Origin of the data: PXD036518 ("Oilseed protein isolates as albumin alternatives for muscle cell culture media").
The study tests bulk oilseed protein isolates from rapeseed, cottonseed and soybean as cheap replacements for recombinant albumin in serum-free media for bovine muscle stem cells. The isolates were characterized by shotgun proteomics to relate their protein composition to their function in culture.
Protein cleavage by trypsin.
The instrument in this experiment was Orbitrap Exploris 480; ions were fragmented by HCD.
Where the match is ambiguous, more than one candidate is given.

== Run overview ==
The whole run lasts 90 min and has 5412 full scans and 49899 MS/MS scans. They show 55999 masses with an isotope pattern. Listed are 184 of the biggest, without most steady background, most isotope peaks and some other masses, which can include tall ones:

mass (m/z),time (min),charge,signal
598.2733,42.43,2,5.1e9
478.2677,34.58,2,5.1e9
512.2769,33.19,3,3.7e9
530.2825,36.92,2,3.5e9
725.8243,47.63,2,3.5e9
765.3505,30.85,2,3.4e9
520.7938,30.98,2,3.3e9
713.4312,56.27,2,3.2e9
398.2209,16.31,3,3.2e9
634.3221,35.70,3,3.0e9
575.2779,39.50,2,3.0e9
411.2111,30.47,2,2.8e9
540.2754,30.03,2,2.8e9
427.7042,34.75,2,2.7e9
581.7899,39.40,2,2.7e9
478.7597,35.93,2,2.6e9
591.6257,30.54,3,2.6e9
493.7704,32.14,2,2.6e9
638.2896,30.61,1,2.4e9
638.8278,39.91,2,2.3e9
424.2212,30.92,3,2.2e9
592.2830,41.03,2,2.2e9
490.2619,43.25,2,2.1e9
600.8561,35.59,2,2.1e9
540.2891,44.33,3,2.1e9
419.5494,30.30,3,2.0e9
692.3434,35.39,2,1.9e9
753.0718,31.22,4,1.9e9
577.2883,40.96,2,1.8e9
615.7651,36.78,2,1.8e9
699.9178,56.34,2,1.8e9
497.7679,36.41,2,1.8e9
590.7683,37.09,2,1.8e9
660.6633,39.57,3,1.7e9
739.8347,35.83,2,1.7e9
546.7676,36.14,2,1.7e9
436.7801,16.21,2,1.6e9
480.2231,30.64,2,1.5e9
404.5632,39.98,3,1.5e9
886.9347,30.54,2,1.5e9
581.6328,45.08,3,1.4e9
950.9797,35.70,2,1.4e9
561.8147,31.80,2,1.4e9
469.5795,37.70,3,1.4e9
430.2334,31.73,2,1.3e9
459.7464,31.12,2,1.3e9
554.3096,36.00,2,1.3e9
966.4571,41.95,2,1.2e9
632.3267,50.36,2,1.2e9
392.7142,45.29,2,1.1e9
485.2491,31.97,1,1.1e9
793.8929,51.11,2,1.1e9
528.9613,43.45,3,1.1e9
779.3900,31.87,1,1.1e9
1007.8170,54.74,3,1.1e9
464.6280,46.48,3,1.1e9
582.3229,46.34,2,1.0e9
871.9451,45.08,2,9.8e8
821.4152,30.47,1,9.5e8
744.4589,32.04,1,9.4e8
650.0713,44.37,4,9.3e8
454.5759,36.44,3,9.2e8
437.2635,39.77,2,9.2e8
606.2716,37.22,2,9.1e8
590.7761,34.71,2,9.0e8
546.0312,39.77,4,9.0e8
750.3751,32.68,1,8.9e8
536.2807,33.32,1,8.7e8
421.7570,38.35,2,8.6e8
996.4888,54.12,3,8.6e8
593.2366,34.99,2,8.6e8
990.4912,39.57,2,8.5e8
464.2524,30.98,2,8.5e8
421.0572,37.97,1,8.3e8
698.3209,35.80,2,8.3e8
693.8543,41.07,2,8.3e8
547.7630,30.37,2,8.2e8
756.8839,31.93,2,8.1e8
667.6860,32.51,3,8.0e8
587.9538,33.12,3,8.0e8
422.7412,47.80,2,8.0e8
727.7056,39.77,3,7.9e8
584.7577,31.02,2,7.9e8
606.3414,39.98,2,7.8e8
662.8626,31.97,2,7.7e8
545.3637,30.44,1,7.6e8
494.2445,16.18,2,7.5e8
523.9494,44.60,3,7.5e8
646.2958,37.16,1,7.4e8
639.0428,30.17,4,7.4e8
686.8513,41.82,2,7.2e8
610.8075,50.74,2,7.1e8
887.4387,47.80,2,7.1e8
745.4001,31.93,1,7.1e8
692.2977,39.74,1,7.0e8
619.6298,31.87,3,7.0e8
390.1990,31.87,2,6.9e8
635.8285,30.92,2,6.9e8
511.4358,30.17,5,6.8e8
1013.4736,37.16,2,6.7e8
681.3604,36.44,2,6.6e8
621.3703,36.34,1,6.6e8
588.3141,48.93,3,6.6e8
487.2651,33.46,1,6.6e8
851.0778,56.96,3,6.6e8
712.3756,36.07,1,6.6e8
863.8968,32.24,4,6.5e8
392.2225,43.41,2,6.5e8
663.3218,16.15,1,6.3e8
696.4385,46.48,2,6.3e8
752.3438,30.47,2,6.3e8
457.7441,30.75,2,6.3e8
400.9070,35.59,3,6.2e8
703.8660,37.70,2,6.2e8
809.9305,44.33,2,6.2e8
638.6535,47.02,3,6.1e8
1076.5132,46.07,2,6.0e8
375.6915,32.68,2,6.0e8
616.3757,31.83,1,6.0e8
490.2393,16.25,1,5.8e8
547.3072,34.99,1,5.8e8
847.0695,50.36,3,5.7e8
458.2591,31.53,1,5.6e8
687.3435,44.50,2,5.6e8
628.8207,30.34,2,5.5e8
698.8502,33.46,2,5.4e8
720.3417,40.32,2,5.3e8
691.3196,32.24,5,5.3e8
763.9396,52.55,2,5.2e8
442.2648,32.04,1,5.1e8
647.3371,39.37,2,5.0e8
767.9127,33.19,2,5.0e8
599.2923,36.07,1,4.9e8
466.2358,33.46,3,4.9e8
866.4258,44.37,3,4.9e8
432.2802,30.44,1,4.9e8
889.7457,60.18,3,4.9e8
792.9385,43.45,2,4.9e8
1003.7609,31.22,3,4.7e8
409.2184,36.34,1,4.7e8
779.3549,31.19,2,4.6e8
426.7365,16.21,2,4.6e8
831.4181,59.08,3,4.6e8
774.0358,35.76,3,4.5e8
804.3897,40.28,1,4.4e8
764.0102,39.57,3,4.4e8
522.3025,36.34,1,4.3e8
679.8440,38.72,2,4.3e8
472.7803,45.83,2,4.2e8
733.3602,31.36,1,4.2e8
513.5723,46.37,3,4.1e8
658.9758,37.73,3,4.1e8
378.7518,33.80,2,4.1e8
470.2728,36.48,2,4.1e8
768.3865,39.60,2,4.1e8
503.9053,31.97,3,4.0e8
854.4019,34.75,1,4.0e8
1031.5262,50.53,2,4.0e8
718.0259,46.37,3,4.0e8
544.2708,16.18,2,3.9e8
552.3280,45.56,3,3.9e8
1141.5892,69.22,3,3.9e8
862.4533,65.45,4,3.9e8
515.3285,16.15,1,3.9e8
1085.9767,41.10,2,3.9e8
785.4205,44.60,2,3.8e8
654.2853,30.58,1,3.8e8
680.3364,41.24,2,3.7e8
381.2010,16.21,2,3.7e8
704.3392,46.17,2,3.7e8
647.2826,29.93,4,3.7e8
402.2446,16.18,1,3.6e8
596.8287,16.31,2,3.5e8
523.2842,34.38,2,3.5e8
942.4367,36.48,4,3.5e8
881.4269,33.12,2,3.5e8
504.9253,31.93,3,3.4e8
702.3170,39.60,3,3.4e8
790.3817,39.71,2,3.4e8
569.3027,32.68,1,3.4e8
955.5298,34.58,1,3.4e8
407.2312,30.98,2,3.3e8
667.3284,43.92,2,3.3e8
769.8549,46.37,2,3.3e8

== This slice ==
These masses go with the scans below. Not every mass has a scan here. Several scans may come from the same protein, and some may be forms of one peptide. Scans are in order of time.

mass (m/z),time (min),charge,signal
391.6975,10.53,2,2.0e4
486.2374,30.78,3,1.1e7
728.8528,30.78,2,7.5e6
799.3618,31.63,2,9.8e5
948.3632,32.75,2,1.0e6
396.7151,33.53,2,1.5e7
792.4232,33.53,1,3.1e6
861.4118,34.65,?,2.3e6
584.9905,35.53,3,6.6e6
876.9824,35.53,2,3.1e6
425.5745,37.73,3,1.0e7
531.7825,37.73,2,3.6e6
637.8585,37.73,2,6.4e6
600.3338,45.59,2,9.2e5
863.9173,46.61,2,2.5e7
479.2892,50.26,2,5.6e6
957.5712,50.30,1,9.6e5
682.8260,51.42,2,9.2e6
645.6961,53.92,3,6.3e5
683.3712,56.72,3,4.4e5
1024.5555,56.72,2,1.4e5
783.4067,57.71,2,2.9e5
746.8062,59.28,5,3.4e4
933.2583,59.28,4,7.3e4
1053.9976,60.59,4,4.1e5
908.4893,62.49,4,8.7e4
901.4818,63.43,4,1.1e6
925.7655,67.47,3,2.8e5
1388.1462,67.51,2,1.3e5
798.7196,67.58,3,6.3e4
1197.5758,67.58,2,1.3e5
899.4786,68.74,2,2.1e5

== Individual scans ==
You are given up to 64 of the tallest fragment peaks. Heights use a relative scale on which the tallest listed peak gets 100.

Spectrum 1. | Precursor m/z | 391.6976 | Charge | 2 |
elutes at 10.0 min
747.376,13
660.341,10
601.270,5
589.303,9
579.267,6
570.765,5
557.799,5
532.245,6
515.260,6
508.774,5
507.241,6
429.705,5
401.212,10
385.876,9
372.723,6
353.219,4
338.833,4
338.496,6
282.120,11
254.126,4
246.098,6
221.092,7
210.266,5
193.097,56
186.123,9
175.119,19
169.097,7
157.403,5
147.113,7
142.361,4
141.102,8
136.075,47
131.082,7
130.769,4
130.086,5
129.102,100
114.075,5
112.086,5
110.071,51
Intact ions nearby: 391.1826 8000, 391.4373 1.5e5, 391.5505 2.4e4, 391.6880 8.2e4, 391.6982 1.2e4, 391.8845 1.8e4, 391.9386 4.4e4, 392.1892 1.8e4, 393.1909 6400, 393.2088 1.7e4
Peptide matches: unidentified

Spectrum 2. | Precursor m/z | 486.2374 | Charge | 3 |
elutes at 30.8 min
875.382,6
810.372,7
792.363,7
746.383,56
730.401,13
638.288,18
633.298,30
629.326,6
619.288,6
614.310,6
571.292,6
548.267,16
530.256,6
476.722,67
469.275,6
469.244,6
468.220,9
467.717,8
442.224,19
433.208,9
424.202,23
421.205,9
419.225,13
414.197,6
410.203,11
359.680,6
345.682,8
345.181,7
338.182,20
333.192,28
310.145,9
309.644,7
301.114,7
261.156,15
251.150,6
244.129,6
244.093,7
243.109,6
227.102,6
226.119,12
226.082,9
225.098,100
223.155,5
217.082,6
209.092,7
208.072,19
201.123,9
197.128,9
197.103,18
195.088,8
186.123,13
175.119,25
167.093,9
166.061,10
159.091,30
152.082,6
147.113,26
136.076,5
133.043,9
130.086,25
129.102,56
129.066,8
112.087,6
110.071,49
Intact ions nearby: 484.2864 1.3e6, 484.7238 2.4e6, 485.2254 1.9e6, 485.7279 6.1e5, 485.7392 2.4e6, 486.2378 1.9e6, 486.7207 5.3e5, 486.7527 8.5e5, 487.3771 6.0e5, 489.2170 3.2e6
Peptide matches:
1) NVIHGSDSVESANK | 0.90
Annotated peaks: 110.071 imm H, 129.102 y1-H2O, 130.086 y1-NH3, 147.113 y1, 186.123 a2, 244.129 y2-NH3, 261.156 y2, 419.225 y4, 530.256 y5-H2O, 548.267 y5, 629.326 y6-H2O, 792.363 b8-H2O, 810.372 b8

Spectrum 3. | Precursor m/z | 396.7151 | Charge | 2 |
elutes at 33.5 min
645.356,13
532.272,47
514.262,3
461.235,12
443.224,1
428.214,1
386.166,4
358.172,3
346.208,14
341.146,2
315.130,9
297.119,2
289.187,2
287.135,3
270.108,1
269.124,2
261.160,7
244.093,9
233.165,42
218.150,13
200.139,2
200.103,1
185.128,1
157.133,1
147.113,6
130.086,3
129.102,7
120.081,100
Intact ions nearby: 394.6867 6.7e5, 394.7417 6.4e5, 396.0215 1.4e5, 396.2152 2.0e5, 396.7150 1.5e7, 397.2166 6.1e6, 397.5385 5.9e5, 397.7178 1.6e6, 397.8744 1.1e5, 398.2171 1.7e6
Peptide matches:
1) FLADGAAK | 0.99
Annotated peaks: 120.081 imm F, 129.102 y1-H2O, 130.086 y1-NH3, 147.113 y1, 157.133 internal LA-CO, 185.128 internal LA, 200.103 internal GAA, 200.139 y2-H2O, 218.150 y2, 233.165 a2, 244.093 internal ADG, 261.160 b2, 289.187 y3, 315.130 internal ADGA, 346.208 y4, 443.224 y5-H2O, 461.235 y5, 514.262 y6-H2O, 532.272 y6, 645.356 y7

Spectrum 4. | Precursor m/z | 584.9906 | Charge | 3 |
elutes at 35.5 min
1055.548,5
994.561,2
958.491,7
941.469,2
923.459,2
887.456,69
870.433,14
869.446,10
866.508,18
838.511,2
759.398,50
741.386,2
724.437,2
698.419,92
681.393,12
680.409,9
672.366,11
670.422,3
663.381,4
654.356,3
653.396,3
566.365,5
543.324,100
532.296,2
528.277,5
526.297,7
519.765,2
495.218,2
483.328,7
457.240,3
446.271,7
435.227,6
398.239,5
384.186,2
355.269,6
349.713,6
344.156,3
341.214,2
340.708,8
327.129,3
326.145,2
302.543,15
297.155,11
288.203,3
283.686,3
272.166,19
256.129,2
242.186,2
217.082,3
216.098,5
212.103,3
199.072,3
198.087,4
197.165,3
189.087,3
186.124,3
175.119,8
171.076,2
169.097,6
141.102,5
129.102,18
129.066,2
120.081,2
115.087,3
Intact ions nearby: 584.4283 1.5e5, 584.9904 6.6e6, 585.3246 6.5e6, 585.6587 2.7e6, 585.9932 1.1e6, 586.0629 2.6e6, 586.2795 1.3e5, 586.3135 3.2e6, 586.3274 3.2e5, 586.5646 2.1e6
Peptide matches:
1) KIIGATNPAQSEPGTIR | 0.99
Annotated peaks: 129.066 internal GA, 141.102 internal PA-CO, 169.097 internal PA, 175.119 y1, 186.124 y3-H2O^2, 189.087 internal SE-CO, 198.087 internal TN-H2O, 199.072 internal SE-H2O, 212.103 internal NP, 216.098 internal TN, 217.082 internal SE, 242.186 b2, 256.129 internal PGT, 272.166 y5^2, 283.686 b6-H2O^2, 288.203 y2, 297.155 internal PAQ, 340.708 b7-H2O^2, 344.156 internal GATN, 349.713 b7^2, 355.269 b3, 384.186 internal ATNP, 398.239 b8^2, 435.227 y8-H2O^2, 446.271 y4, 483.328 b5, 519.765 y10-NH3^2, 526.297 y5-NH3, 528.277 y10^2, 532.296 b11-H2O^2, 543.324 y5, 566.365 b6-H2O, 654.356 b13^2, 670.422 a7, 672.366 y6, 680.409 b7-H2O, 681.393 b7-NH3, 698.419 b7, 741.386 y7-H2O, 759.398 y7, 838.511 a9, 866.508 b9, 869.446 y8-H2O, 870.433 y8-NH3, 887.456 y8, 941.469 y9-NH3, 958.491 y9, 994.561 b10, 1055.548 y10

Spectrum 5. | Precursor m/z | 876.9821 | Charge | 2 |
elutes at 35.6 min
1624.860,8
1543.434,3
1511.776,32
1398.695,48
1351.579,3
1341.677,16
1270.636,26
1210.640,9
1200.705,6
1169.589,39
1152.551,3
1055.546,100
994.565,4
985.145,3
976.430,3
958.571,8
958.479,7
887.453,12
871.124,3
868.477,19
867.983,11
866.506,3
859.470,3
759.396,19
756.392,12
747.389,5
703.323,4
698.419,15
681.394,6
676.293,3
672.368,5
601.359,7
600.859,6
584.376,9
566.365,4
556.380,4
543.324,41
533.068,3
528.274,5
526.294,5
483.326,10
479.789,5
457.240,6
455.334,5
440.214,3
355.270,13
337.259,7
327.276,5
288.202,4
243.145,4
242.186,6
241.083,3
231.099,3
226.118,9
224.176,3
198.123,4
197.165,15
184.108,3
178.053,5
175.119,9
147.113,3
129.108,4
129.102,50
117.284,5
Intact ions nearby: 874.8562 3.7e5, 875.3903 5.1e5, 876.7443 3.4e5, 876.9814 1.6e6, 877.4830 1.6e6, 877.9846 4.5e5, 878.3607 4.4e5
Same neutral mass as scan 4, at another charge and at about the same time. Shared peaks include that scan's y1, y2, y5, y6, y7, y8, y10 and y10^2.
Peptide matches:
1) KIIGATNPAQSEPGTIR | 0.99
Annotated peaks: 175.119 y1, 224.176 b2-H2O, 242.186 b2, 288.202 y2, 327.276 a3, 337.259 b3-H2O, 355.270 b3, 455.334 a5, 483.326 b5, 526.294 y5-NH3, 528.274 y10^2, 543.324 y5, 556.380 a6, 566.365 b6-H2O, 584.376 b6, 672.368 y6, 681.394 b7-NH3, 698.419 b7, 747.389 y15-H2O^2, 756.392 y15^2, 759.396 y7, 866.506 b9, 867.983 precursor-H2O^2, 868.477 precursor-NH3^2, 887.453 y8, 994.565 b10, 1055.546 y10, 1152.551 y11-NH3, 1169.589 y11, 1210.640 b12, 1270.636 y12, 1341.677 y13, 1398.695 y14, 1511.776 y15, 1624.860 y16

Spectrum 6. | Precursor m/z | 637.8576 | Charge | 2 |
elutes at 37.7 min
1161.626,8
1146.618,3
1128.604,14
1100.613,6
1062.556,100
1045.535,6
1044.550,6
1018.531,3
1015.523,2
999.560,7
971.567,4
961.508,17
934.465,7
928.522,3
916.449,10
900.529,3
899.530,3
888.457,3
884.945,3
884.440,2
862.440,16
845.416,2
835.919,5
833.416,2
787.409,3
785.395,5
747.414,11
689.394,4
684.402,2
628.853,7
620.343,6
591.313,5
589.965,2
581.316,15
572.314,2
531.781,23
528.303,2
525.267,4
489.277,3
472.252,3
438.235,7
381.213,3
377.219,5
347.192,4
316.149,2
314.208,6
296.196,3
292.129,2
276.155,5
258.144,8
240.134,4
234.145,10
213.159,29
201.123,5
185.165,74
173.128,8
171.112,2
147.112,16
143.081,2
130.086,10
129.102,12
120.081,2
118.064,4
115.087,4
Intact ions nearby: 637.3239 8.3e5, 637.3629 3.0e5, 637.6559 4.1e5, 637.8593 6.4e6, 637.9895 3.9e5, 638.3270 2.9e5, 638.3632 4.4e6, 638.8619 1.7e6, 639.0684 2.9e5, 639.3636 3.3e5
Peptide matches:
1) LVTVDRPFAEK | 0.99
Annotated peaks: 120.081 imm F, 129.102 y1-H2O, 130.086 y1-NH3, 147.112 y1, 173.128 internal VT-CO, 185.165 a2, 201.123 internal VT, 213.159 b2, 258.144 y2-H2O, 276.155 y2, 296.196 b3-H2O, 314.208 b3, 316.149 internal TVD, 347.192 y3, 472.252 y8-H2O^2, 528.303 b5, 531.781 y9^2, 572.314 y10-H2O^2, 581.316 y10^2, 591.313 y5, 628.853 precursor-H2O^2, 684.402 b6, 747.414 y6, 845.416 y7-NH3, 862.440 y7, 900.529 a8, 928.522 b8, 961.508 y8, 971.567 a9, 999.560 b9, 1044.550 y9-H2O, 1045.535 y9-NH3, 1062.556 y9, 1100.613 a10, 1128.604 b10, 1161.626 y10

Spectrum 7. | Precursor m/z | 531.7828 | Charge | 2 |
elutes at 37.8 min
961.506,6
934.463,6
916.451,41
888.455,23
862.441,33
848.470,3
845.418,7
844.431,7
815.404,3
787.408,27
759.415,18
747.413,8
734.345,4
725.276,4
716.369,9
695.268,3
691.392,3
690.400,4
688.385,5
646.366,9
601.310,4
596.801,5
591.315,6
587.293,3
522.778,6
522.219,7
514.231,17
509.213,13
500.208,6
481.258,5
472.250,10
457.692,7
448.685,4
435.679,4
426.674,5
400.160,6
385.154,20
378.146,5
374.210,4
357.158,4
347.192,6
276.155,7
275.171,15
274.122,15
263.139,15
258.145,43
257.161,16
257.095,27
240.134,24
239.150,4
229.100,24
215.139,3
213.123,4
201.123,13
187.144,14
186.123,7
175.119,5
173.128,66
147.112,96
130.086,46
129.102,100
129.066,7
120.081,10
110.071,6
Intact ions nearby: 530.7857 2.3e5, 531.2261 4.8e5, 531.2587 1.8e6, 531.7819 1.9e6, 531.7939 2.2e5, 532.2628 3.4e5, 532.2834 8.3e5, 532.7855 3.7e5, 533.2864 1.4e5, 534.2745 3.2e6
Compared with scan 6, this peptide measures about 212.15 Da lighter. The two peak together, so the shorter may have broken off the longer in the ion source. The peaks in common include that scan's y1, y2, y3, y5, y6, y7 and y8. Moved by the same mass: that scan's b6 to 472.250 (b4 here), b8 to 716.369 (b6 here), b9 to 787.408 (b7 here), b10 to 916.451 (b8 here).
Peptide matches:
1) TVDRPFAEK | 0.99
Annotated peaks: 120.081 imm F, 129.102 y1-H2O, 130.086 y1-NH3, 147.112 y1, 173.128 a2, 201.123 b2, 258.145 y2-H2O, 276.155 y2, 347.192 y3, 374.210 y6^2, 472.250 b4, 481.258 y8^2, 522.778 precursor-H2O^2, 591.315 y5, 716.369 b6, 747.413 y6, 759.415 a7, 787.408 b7, 844.431 y7-H2O, 845.418 y7-NH3, 862.441 y7, 888.455 a8, 916.451 b8, 961.506 y8

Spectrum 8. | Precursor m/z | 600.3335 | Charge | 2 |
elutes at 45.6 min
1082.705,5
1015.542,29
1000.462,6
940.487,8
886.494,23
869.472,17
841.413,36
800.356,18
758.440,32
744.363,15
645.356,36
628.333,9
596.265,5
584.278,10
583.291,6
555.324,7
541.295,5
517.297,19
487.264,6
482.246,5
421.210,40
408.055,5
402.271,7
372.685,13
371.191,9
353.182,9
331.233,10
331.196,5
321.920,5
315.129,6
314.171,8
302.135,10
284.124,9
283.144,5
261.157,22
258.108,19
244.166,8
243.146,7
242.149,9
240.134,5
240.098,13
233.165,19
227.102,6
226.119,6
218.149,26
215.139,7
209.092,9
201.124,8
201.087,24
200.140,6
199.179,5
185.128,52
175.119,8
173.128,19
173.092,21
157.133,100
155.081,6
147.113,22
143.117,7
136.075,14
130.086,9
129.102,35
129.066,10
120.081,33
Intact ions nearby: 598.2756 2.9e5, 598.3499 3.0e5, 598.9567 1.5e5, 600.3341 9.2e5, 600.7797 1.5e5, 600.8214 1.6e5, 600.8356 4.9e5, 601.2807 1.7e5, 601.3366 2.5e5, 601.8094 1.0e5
Peptide matches:
1) ALEQLQDAIAK | 0.99
Annotated peaks: 129.102 y1-H2O, 130.086 y1-NH3, 147.113 y1, 157.133 a2, 185.128 b2, 200.140 y2-H2O, 201.124 y2-NH3, 218.149 y2, 240.098 internal EQ-H2O, 242.149 internal QL, 258.108 internal EQ, 314.171 b3, 315.129 internal QDA, 331.233 y3, 353.182 internal LEQ-H2O, 371.191 internal LEQ, 402.271 y4, 517.297 y5, 628.333 y6-NH3, 645.356 y6, 758.440 y7, 869.472 y8-NH3, 886.494 y8, 1015.542 y9

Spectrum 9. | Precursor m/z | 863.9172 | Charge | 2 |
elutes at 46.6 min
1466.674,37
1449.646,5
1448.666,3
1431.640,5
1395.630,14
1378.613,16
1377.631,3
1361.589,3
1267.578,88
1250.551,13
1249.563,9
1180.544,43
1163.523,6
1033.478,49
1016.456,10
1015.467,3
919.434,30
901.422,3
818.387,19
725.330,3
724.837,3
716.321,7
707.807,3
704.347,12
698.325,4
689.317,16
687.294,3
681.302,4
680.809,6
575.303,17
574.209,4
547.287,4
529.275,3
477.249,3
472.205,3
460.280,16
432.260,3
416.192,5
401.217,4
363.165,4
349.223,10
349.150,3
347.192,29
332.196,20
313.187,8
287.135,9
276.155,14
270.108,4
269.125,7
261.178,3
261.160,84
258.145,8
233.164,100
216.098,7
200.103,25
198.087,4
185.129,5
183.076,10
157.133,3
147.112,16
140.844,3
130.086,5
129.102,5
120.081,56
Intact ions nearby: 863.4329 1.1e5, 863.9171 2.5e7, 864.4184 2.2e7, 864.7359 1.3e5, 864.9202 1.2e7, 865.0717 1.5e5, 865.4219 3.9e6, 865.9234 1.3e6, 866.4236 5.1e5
Peptide matches: unidentified

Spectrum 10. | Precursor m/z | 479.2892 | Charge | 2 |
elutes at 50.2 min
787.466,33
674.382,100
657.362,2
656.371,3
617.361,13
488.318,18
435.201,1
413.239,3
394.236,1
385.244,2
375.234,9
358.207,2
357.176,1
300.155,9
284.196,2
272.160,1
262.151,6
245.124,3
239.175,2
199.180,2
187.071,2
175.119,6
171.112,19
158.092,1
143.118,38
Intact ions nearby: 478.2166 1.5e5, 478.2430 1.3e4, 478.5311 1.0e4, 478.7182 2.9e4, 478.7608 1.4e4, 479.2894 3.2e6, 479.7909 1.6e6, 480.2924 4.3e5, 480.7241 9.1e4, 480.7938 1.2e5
Peptide matches:
1) GLIGEIISR | 0.95
Annotated peaks: 143.118 a2, 158.092 y1-NH3, 171.112 b2, 175.119 y1, 187.071 internal GE, 245.124 y2-NH3, 262.151 y2, 284.196 b3, 300.155 internal IGE, 358.207 y3-NH3, 375.234 y3, 394.236 y7^2, 413.239 internal LIGE, 488.318 y4, 617.361 y5, 656.371 y6-H2O, 674.382 y6, 787.466 y7

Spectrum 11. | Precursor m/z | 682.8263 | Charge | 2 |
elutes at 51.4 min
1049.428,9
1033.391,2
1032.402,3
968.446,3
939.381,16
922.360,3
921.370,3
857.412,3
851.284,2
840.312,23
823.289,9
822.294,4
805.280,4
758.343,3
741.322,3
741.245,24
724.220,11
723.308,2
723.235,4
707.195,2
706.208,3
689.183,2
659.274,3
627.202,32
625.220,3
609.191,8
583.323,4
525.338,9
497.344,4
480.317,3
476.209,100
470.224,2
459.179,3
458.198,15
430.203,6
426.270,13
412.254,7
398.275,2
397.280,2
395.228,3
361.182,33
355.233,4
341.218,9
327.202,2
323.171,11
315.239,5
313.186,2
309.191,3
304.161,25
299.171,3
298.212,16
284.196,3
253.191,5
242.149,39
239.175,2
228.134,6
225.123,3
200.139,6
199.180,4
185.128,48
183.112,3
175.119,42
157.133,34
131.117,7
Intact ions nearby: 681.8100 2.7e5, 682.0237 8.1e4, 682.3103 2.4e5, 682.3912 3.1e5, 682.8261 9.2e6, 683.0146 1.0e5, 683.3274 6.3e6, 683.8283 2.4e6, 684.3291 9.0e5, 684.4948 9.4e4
Peptide matches: no peptide assigned

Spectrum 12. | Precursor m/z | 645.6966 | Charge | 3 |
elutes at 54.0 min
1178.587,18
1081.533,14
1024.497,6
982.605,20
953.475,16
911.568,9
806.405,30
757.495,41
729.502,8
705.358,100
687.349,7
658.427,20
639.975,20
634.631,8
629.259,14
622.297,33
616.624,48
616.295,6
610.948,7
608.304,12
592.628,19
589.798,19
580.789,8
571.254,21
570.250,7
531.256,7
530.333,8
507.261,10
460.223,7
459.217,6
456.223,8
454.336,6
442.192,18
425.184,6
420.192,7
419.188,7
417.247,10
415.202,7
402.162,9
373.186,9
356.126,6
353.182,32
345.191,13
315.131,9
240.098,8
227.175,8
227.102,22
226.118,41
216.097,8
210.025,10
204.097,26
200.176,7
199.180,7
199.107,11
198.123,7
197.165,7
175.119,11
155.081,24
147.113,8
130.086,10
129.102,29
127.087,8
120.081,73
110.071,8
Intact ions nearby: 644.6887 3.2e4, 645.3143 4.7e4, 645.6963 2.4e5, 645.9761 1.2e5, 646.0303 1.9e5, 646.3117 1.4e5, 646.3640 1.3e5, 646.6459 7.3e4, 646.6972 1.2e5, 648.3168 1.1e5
Peptide matches:
1) KVIIFGVPGAFTPTC(cam)SLK | 0.99
Annotated peaks: 120.081 imm F, 127.087 internal PG-CO, 129.102 y1-H2O, 130.086 y1-NH3, 147.113 y1, 155.081 internal PG, 199.107 internal TP, 199.180 internal II-CO, 200.176 a2, 226.118 internal PGA, 227.175 internal II, 353.182 y6^2, 373.186 internal PGAF, 417.247 internal IFGV, 454.336 b4, 507.261 y4, 580.789 y11-H2O^2, 589.798 y11^2, 608.304 y5, 658.427 b6, 687.349 y6-H2O, 705.358 y6, 729.502 a7, 757.495 b7, 806.405 y7, 911.568 b9, 953.475 y8, 982.605 b10, 1081.533 y10, 1178.587 y11

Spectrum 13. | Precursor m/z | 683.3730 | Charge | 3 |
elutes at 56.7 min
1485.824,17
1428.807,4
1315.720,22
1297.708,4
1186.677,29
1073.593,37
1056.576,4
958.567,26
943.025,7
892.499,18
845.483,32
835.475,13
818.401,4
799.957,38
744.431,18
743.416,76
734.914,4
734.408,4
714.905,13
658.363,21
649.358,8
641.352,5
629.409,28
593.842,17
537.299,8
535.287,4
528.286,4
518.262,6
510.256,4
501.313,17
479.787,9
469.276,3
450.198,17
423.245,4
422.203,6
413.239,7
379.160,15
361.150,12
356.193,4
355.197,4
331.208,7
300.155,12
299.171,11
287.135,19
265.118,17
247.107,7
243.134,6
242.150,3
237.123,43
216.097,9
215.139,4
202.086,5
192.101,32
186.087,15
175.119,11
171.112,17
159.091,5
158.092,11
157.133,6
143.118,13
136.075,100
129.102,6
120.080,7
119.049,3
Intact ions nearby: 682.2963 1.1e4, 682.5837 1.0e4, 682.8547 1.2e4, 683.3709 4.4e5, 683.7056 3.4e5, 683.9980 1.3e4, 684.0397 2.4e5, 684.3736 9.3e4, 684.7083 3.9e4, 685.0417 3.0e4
Peptide matches:
1) YTNALGLELDLTDKGLGVR | 0.99
Annotated peaks: 136.075 imm Y, 143.118 internal LG-CO, 158.092 y1-NH3, 171.112 internal LG, 175.119 y1, 186.087 internal NA, 215.139 internal LT, 216.097 internal TN, 237.123 a2, 242.150 internal ALG, 243.134 internal LE, 247.107 b2-H2O, 265.118 b2, 287.135 internal TNA, 299.171 internal NAL, 300.155 internal GLE, 331.208 y3, 356.193 internal NALG, 361.150 b3-H2O, 379.160 b3, 413.239 internal LGLE, 422.203 a4, 423.245 y8^2, 450.198 b4, 479.787 y9^2, 501.313 y5, 537.299 y10^2, 593.842 y11^2, 629.409 y6, 649.358 y12-H2O^2, 658.363 y12^2, 714.905 y13^2, 734.408 y14-H2O^2, 734.914 y14-H2O^2 M+1, 743.416 y14^2, 744.431 y7, 799.957 y15^2, 835.475 y16^2, 845.483 y8, 892.499 y17^2, 943.025 y18^2, 958.567 y9, 1056.576 y10-NH3, 1073.593 y10, 1186.677 y11, 1297.708 y12-H2O, 1315.720 y12, 1428.807 y13, 1485.824 y14

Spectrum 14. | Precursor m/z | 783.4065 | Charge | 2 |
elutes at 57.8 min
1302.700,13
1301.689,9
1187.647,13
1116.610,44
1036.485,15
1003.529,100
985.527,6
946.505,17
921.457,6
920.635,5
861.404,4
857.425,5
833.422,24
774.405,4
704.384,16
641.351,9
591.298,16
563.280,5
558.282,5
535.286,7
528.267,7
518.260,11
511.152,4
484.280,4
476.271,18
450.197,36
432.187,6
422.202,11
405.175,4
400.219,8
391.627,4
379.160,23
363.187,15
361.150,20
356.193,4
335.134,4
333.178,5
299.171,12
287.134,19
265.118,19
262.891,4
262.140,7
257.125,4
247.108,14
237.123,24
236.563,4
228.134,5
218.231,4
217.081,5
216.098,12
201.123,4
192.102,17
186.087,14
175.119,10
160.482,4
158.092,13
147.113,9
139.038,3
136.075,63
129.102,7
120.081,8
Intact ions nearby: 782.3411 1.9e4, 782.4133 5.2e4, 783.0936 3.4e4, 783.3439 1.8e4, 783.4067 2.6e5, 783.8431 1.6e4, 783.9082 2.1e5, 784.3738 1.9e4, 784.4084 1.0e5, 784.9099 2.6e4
Relative to scan 13, this peptide measures about 482.30 Da lighter. Recurring here: that scan's b2, b3 and b4. Shifted by that mass: scan 13's y6 to 147.113 (y1 here), y7 to 262.140 (y2 here), y8 to 363.187 (y3 here), y9 to 476.271 (y4 here), y10 to 591.298 (y5 here).
Peptide matches:
1) YTNALGLELDLTDK | 0.99
Annotated peaks: 129.102 y1-H2O, 136.075 imm Y, 147.113 y1, 158.092 internal NA-CO, 186.087 internal NA, 216.098 internal TN, 217.081 internal TD, 237.123 a2, 247.108 b2-H2O, 262.140 y2, 265.118 b2, 287.134 internal TNA, 299.171 internal NAL, 356.193 internal NALG, 361.150 b3-H2O, 363.187 y3, 379.160 b3, 400.219 internal TNAL, 422.202 a4, 432.187 b4-H2O, 450.197 b4, 476.271 y4, 535.286 a5, 563.280 b5, 591.298 y5, 704.384 y6, 774.405 precursor-H2O^2, 833.422 y7, 946.505 y8, 985.527 y9-H2O, 1003.529 y9, 1116.610 y10, 1187.647 y11, 1301.689 y12, 1302.700 y12 M+1

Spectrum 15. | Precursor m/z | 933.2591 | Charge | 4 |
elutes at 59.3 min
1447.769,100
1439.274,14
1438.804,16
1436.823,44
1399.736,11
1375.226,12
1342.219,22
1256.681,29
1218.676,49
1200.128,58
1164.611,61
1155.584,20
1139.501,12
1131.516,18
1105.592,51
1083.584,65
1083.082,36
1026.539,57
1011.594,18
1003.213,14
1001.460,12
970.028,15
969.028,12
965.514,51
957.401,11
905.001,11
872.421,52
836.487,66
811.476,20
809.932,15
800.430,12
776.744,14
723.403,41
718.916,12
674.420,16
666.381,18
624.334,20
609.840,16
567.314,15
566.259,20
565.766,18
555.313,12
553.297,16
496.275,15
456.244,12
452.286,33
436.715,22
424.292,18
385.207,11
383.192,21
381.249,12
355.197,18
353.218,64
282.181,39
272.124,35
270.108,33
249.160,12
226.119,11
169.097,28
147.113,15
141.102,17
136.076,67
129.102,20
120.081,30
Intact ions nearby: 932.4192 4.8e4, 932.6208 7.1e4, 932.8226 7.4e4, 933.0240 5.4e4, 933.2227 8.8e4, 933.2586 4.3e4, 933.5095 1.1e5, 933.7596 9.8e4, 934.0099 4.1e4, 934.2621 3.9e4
Peptide matches:
1) APIAVGDVIPDGILAYLDEENKPQTVSIHSLAAGKK | 0.98
Annotated peaks: 129.102 y1-H2O, 136.076 imm Y, 141.102 a2, 147.113 y1, 169.097 b2, 226.119 internal PQ, 270.108 internal PDG, 272.124 internal VGD, 282.181 b3, 353.218 b4, 381.249 internal PIAV, 383.192 internal IPDG, 385.207 internal GDVI, 424.292 a5, 452.286 b5, 496.275 internal PDGIL, 553.297 internal PIAVGD, 567.314 internal PDGILA, 624.334 b7, 674.420 y7, 718.916 y14^2, 723.403 b8, 776.744 y21^3, 800.430 y22^3, 811.476 y8, 836.487 b9, 965.514 y27^3, 969.028 y18^2, 1003.213 y28^3, 1011.594 y10, 1026.539 y19^2, 1083.082 y20^2, 1083.584 y20^2 M+1, 1105.592 b12, 1164.611 y21^2, 1200.128 y22^2, 1218.676 b13, 1256.681 y23^2, 1436.823 y14, 1447.769 y27^2

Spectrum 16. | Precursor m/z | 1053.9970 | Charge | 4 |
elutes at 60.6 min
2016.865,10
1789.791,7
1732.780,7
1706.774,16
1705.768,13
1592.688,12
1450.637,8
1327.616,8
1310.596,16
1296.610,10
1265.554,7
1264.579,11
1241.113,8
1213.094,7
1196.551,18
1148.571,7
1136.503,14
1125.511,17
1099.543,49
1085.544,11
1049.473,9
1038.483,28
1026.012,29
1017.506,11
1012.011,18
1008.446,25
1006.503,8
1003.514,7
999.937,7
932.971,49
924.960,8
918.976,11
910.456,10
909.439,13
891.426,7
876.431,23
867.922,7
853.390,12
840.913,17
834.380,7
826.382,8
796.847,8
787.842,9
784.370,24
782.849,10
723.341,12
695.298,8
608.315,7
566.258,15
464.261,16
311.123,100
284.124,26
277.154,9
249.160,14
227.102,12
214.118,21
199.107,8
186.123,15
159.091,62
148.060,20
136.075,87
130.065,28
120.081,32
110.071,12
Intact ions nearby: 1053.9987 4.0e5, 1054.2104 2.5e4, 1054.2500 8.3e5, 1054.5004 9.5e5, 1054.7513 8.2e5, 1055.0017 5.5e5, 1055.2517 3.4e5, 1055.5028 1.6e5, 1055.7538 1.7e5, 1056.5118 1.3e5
Peptide matches:
1) NVIHGSDSVESANKEIALWFPEGPANWQSSQHSWIYE | 0.99
Annotated peaks: 110.071 imm H, 120.081 imm F, 136.075 imm Y, 148.060 y1, 159.091 imm W, 186.123 a2, 199.107 internal PE-CO, 214.118 b2, 227.102 internal PE, 249.160 internal IY-CO, 277.154 internal IY, 284.124 internal PEG, 311.123 y2, 464.261 b4, 566.258 internal PEGPAN, 608.315 b6, 723.341 b7, 782.849 y12^2, 784.370 b15^2, 834.380 y6, 840.913 b16^2, 867.922 b17-NH3^2, 876.431 b17^2, 891.426 b9-H2O, 909.439 b9, 932.971 b18^2, 999.937 y17-NH3^2, 1008.446 y17^2, 1017.506 b19-NH3^2, 1026.012 b19^2, 1038.483 b10, 1049.473 y8, 1099.543 b20^2, 1125.511 b11, 1136.503 y9, 1196.551 b12, 1241.113 b23^2, 1310.596 b13, 1450.637 y11, 1732.780 y14, 1789.791 y15

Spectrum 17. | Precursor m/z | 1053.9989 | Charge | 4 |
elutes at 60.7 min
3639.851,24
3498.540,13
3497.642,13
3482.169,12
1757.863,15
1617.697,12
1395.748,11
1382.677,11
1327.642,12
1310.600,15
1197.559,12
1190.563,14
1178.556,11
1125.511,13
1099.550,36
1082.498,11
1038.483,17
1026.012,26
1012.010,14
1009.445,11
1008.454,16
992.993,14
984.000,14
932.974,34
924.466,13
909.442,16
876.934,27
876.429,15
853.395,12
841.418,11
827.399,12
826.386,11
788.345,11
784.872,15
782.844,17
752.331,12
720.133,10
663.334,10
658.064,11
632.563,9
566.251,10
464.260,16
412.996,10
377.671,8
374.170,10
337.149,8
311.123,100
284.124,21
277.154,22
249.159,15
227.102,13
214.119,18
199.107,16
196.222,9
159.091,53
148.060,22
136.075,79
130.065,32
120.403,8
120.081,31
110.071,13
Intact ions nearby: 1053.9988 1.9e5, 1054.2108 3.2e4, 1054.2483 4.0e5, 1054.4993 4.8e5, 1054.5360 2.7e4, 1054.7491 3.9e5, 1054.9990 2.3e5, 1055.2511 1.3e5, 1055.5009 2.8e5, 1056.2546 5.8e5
Same precursor as scan 16 and at about the same time. Shared peaks include that scan's b17^2, b18^2, b19^2, b20^2, y1, y2, y12^2 and y17^2.
Peptide matches:
1) NVIHGSDSVESANKEIALWFPEGPANWQSSQHSWIYE | 0.90
Annotated peaks: 110.071 imm H, 120.081 imm F, 136.075 imm Y, 148.060 y1, 159.091 imm W, 199.107 internal PE-CO, 214.119 b2, 227.102 internal PE, 249.159 internal IY-CO, 277.154 internal IY, 284.124 internal PEG, 311.123 y2, 374.170 internal FPE, 464.260 b4, 782.844 y12^2, 876.429 b17^2, 876.934 b17^2 M+1, 909.442 b9, 924.466 b18-NH3^2, 932.974 b18^2, 1008.454 y17^2, 1026.012 b19^2, 1038.483 b10, 1099.550 b20^2, 1125.511 b11, 1178.556 b12-H2O, 1310.600 b13, 1617.697 y13-H2O

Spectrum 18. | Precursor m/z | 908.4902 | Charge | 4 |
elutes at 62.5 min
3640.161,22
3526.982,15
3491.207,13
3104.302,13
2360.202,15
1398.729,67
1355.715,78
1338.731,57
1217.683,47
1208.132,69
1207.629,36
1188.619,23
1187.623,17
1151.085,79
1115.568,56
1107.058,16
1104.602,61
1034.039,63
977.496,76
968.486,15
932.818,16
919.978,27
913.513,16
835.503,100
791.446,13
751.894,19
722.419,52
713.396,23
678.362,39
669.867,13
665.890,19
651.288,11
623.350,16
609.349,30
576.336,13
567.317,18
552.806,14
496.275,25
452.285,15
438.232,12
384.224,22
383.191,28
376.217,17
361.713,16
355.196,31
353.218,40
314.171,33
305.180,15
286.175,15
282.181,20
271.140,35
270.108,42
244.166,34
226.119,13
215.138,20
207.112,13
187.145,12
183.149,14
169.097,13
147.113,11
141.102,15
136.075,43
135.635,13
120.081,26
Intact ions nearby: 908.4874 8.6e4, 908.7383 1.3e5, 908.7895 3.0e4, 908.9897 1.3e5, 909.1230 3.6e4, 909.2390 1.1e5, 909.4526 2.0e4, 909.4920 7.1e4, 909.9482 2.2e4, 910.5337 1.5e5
Peptide matches:
1) APIAVGNVIPDGILAYLDEENKPQTVSIHSLATGK | 0.98
Annotated peaks: 136.075 imm Y, 141.102 a2, 147.113 y1, 169.097 b2, 226.119 internal PQ, 270.108 internal PDG, 271.140 internal VGN, 282.181 b3, 286.175 internal LAT, 305.180 y3, 353.218 b4, 376.217 y4, 383.191 internal IPDG, 384.224 internal GNVI, 452.285 b5, 496.275 internal PDGIL, 576.336 y6, 623.350 b7, 669.867 y13^2, 713.396 y7, 722.419 b8, 835.503 b9, 913.513 y9, 919.978 y17^2, 932.818 y26^3, 968.486 y18-H2O^2, 977.496 y18^2, 1034.039 y19^2, 1104.602 b12, 1107.058 y20-NH3^2, 1115.568 y20^2, 1151.085 y21^2, 1207.629 y22^2, 1208.132 y22^2 M+1, 1217.683 b13, 1338.731 y13, 1398.729 y26^2

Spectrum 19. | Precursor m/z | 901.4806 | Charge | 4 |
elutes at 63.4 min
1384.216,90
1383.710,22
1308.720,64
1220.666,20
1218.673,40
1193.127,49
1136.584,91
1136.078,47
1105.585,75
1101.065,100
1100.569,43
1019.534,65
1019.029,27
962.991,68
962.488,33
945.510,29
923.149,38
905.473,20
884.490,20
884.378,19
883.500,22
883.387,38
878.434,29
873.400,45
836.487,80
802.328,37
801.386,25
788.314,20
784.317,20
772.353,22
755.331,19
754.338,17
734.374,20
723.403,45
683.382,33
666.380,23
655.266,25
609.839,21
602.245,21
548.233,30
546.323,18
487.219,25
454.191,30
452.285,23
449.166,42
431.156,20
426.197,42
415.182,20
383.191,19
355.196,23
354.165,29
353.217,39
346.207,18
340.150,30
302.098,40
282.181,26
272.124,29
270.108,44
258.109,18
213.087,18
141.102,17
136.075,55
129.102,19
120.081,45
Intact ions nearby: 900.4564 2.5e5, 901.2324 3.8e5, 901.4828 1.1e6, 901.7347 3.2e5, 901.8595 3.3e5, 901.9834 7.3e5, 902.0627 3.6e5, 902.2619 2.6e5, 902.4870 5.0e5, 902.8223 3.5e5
Against scan 15, this peptide measures about 127.11 Da lighter. Recurring here: that scan's b3, b4, b5, b8, b9, b12 and b13. Moved by the same mass, divided by the ion's charge: scan 15's y18^2 to 905.473 (y17^2 here), y19^2 to 962.991 (y18^2 here), y20^2 to 1019.534 (y19^2 here), y21^2 to 1101.065 (y20^2 here), y21^3 to 734.374 (y20^3 here).
Peptide matches:
1) APIAVGDVIPDGILAYLDEEN(deam)KPQTVSIHSLAAGK | 0.80
2) APIAVGDVIPDGILAYLDEENKPQTVSIHSLAAGK picked at isotope +1 | 0.10
Annotated peaks (best match): 129.102 y1-H2O, 136.075 imm Y, 141.102 a2, 213.087 internal PD, 270.108 internal PDG, 272.124 internal VGD, 282.181 b3, 346.207 y4, 353.217 b4, 383.191 internal IPDG, 452.285 b5, 546.323 y6, 683.382 y7, 723.403 b8, 734.374 y20^3, 836.487 b9, 883.500 y9, 905.473 y17^2, 923.149 y26^3, 962.991 y18^2, 1019.534 y19^2, 1101.065 y20^2, 1105.585 b12, 1136.584 y21^2, 1193.127 y22^2, 1218.673 b13, 1308.720 y13, 1384.216 y26^2

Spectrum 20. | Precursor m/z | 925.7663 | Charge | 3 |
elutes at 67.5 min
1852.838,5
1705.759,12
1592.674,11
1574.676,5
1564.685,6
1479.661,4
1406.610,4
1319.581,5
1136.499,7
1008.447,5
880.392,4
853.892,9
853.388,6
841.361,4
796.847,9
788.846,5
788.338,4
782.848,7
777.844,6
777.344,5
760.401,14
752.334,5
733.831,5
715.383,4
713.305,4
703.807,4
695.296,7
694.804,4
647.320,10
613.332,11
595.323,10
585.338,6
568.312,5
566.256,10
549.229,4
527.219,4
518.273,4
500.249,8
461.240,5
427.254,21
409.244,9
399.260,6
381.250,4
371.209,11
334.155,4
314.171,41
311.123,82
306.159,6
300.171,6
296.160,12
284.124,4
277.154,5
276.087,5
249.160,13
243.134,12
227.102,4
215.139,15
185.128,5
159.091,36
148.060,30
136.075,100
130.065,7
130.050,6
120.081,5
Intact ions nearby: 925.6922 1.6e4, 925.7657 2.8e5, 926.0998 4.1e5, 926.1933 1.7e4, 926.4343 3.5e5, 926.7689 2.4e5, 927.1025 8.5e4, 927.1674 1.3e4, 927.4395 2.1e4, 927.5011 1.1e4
Relative to scan 16, this peptide measures about 1437.68 Da lighter. Recurring here: that scan's y1, y2, y9, y12^2 and y17^2.
Peptide matches:
1) EIALWFPEGPANWQSSQHSWIYE | 0.90
Annotated peaks: 120.081 imm F, 130.050 y1-H2O, 136.075 imm Y, 148.060 y1, 159.091 imm W, 185.128 internal IA, 215.139 a2, 227.102 internal PE, 243.134 b2, 249.160 internal IY-CO, 277.154 internal IY, 284.124 internal PEG, 296.160 b3-H2O, 300.171 internal LW, 306.159 internal WF-CO, 311.123 y2, 314.171 b3, 334.155 internal WF, 371.209 internal ALW, 399.260 a4, 409.244 b4-H2O, 427.254 b4, 518.273 internal ALWF, 566.256 internal PEGPAN, 585.338 a5, 595.323 b5-H2O, 613.332 b5, 760.401 b6, 782.848 y12^2, 1008.447 y17^2, 1136.499 y9, 1564.685 y12

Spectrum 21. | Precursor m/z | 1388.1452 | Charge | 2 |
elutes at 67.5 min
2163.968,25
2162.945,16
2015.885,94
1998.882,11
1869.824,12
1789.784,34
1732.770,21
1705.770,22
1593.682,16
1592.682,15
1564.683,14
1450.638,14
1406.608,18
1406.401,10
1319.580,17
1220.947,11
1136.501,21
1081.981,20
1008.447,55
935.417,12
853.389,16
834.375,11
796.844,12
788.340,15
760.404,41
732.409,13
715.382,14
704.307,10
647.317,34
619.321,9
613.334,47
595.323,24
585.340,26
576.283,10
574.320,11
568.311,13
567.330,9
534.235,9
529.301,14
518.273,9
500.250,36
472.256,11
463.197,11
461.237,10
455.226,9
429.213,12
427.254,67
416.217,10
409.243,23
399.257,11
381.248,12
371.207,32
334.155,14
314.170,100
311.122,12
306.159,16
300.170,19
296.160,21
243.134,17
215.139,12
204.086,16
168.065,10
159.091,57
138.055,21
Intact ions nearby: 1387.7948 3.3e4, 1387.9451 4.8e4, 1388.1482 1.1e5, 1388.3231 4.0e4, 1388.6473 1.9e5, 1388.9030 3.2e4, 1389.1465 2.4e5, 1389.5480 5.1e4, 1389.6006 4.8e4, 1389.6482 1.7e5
Same neutral mass as scan 20, at another charge and at about the same time. The peaks in common include scan 20's b3, b4, b5, b6, y2, y9, y12 and y17^2.
Peptide matches:
1) EIALWFPEGPANWQSSQHSWIYE | 0.99
Annotated peaks: 159.091 imm W, 215.139 a2, 243.134 b2, 296.160 b3-H2O, 300.170 internal LW, 306.159 internal WF-CO, 311.122 y2, 314.170 b3, 334.155 internal WF, 371.207 internal ALW, 399.257 a4, 409.243 b4-H2O, 427.254 b4, 518.273 internal ALWF, 585.340 a5, 595.323 b5-H2O, 613.334 b5, 732.409 a6, 760.404 b6, 834.375 y6, 1008.447 y17^2, 1081.981 y18^2, 1136.501 y9, 1450.638 y11, 1564.683 y12, 1732.770 y14, 1789.784 y15, 2015.885 y17, 2162.945 y18

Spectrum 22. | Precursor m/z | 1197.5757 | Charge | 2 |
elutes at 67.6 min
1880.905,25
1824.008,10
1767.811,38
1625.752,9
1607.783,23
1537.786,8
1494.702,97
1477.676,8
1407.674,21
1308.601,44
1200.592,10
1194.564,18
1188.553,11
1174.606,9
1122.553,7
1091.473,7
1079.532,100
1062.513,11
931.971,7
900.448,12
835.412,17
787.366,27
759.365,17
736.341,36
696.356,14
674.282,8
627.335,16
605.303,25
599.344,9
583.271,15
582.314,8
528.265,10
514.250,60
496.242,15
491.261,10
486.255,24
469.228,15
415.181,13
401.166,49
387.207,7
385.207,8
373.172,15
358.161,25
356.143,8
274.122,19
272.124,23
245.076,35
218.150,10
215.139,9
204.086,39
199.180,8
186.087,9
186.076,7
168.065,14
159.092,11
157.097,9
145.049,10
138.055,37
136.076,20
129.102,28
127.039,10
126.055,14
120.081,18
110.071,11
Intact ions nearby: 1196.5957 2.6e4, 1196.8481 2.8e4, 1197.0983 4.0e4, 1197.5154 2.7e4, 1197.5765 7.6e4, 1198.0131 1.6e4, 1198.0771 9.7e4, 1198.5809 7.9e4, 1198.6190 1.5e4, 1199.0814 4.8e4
Peptide matches:
1) GVDEIIC(cam)ISVNDPFVMNSWAK | 0.99
Annotated peaks: 120.081 imm F, 129.102 a2, 157.097 b2, 159.092 imm W, 218.150 y2, 245.076 internal DE, 272.124 b3, 274.122 internal IC(cam), 358.161 internal DEI, 373.172 a4, 387.207 y3-NH3, 401.166 b4, 486.255 a5, 491.261 y4, 496.242 b5-H2O, 514.250 b5, 605.303 y5, 627.335 b6, 736.341 y6, 759.365 a7, 787.366 b7, 835.412 y7, 900.448 b8, 1062.513 y9-NH3, 1079.532 y9, 1194.564 y10, 1200.592 b11, 1308.601 y11, 1407.674 y12, 1477.676 y13-NH3, 1494.702 y13, 1607.783 y14, 1767.811 y15, 1880.905 y16

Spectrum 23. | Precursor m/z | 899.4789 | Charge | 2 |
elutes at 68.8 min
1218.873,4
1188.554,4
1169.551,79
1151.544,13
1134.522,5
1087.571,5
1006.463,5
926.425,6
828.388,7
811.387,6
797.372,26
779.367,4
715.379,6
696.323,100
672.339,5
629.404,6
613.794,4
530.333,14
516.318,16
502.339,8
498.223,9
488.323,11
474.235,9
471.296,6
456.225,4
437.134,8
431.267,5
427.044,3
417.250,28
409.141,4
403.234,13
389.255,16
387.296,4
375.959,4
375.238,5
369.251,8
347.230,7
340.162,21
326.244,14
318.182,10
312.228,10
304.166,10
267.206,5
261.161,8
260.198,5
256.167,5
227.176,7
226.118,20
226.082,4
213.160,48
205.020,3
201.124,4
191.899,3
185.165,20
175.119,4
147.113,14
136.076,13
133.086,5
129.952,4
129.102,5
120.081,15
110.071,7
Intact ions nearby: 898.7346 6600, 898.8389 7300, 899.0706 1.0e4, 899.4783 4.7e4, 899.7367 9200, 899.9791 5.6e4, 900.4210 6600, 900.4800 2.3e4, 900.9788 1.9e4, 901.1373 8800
Peptide matches:
1) VIIFGVPGAFTPTC(triox)SLK | 0.90
Annotated peaks: 120.081 imm F, 129.102 y1-H2O, 147.113 y1, 185.165 a2, 201.124 internal SL, 213.160 b2, 226.118 internal PGA, 227.176 internal II, 260.198 y2, 261.161 internal IF, 304.166 internal FGV, 318.182 internal IFG, 326.244 b3, 347.230 y3, 417.250 internal IFGV, 431.267 internal IIFG, 437.134 internal PTC(triox)S, 474.235 internal PGAFT, 498.223 y4, 502.339 a5, 530.333 b5, 629.404 b6, 696.323 y6, 779.367 y7-H2O, 797.372 y7, 926.425 y8-H2O, 1151.544 y11-H2O, 1169.551 y11

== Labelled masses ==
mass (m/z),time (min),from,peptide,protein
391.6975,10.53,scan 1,unknown,-
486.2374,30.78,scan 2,NVIHGSDSVESANK,Nucleoside diphosphate kinase (I1KJI7)
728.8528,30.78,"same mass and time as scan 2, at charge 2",NVIHGSDSVESANK,Nucleoside diphosphate kinase (I1KJI7)
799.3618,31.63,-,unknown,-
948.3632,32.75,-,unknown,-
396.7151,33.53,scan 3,FLADGAAK,Glutaredoxin-dependent peroxiredoxin (C6SWE0)
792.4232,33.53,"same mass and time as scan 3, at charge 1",FLADGAAK,Glutaredoxin-dependent peroxiredoxin (C6SWE0)
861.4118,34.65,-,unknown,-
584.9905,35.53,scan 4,KIIGATNPAQSEPGTIR,Nucleoside diphosphate kinase (I1KJI7)
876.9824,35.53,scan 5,KIIGATNPAQSEPGTIR,Nucleoside diphosphate kinase (I1KJI7)
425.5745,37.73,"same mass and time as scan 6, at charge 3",LVTVDRPFAEK,Nucleoside diphosphate kinase (I1KJI7)
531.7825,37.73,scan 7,TVDRPFAEK,Nucleoside diphosphate kinase (I1KJI7)
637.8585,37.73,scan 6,LVTVDRPFAEK,Nucleoside diphosphate kinase (I1KJI7)
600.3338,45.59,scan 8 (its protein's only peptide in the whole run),ALEQLQDAIAK,Superoxide dismutase (A5JVZ7) (rests on one peptide)
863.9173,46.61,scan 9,unknown,-
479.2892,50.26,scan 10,GLIGEIISR,Nucleoside diphosphate kinase (I1KJI7)
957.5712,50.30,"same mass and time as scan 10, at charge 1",GLIGEIISR,Nucleoside diphosphate kinase (I1KJI7)
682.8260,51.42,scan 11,unknown,-
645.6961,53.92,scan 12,KVIIFGVPGAFTPTC(cam)SLK,Glutaredoxin-dependent peroxiredoxin (C6SWE0)
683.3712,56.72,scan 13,YTNALGLELDLTDKGLGVR,Glutaredoxin-dependent peroxiredoxin (C6SWE0)
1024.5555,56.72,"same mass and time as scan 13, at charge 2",YTNALGLELDLTDKGLGVR,Glutaredoxin-dependent peroxiredoxin (C6SWE0)
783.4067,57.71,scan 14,YTNALGLELDLTDK,Glutaredoxin-dependent peroxiredoxin (C6SWE0)
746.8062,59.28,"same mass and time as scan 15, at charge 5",APIAVGDVIPDGILAYLDEENKPQTVSIHSLAAGKK,Glutaredoxin-dependent peroxiredoxin (C6SWE0)
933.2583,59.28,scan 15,APIAVGDVIPDGILAYLDEENKPQTVSIHSLAAGKK,Glutaredoxin-dependent peroxiredoxin (C6SWE0)
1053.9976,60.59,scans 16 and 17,NVIHGSDSVESANKEIALWFPEGPANWQSSQHSWIYE,Nucleoside diphosphate kinase (I1KJI7)
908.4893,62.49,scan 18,APIAVGNVIPDGILAYLDEENKPQTVSIHSLATGK,a variant or close relative of Glutaredoxin-dependent peroxiredoxin (C6SWE0)
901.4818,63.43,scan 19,APIAVGDVIPDGILAYLDEEN(deam)KPQTVSIHSLAAGK (uncertain),Glutaredoxin-dependent peroxiredoxin (C6SWE0)
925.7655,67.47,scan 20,EIALWFPEGPANWQSSQHSWIYE,Nucleoside diphosphate kinase (I1KJI7)
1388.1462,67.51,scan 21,EIALWFPEGPANWQSSQHSWIYE,Nucleoside diphosphate kinase (I1KJI7)
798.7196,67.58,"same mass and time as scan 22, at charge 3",GVDEIIC(cam)ISVNDPFVMNSWAK,Glutaredoxin-dependent peroxiredoxin (C6SWE0)
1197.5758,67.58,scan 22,GVDEIIC(cam)ISVNDPFVMNSWAK,Glutaredoxin-dependent peroxiredoxin (C6SWE0)
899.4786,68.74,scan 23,VIIFGVPGAFTPTC(triox)SLK,Glutaredoxin-dependent peroxiredoxin (C6SWE0)

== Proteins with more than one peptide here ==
- Scans 2, 4, 5, 6, 7, 10, 16, 17, 20 and 21: 7 peptides of Nucleoside diphosphate kinase (LOC547709, I1KJI7). These scans cover residues 17-25, 38-48, 87-103 and 113-149 of its 149 residues.
- Scans 3, 12, 13, 14, 15, 18, 19, 22 and 23: 9 peptides of Glutaredoxin-dependent peroxiredoxin (LOC100499771, C6SWE0) or of its close relatives.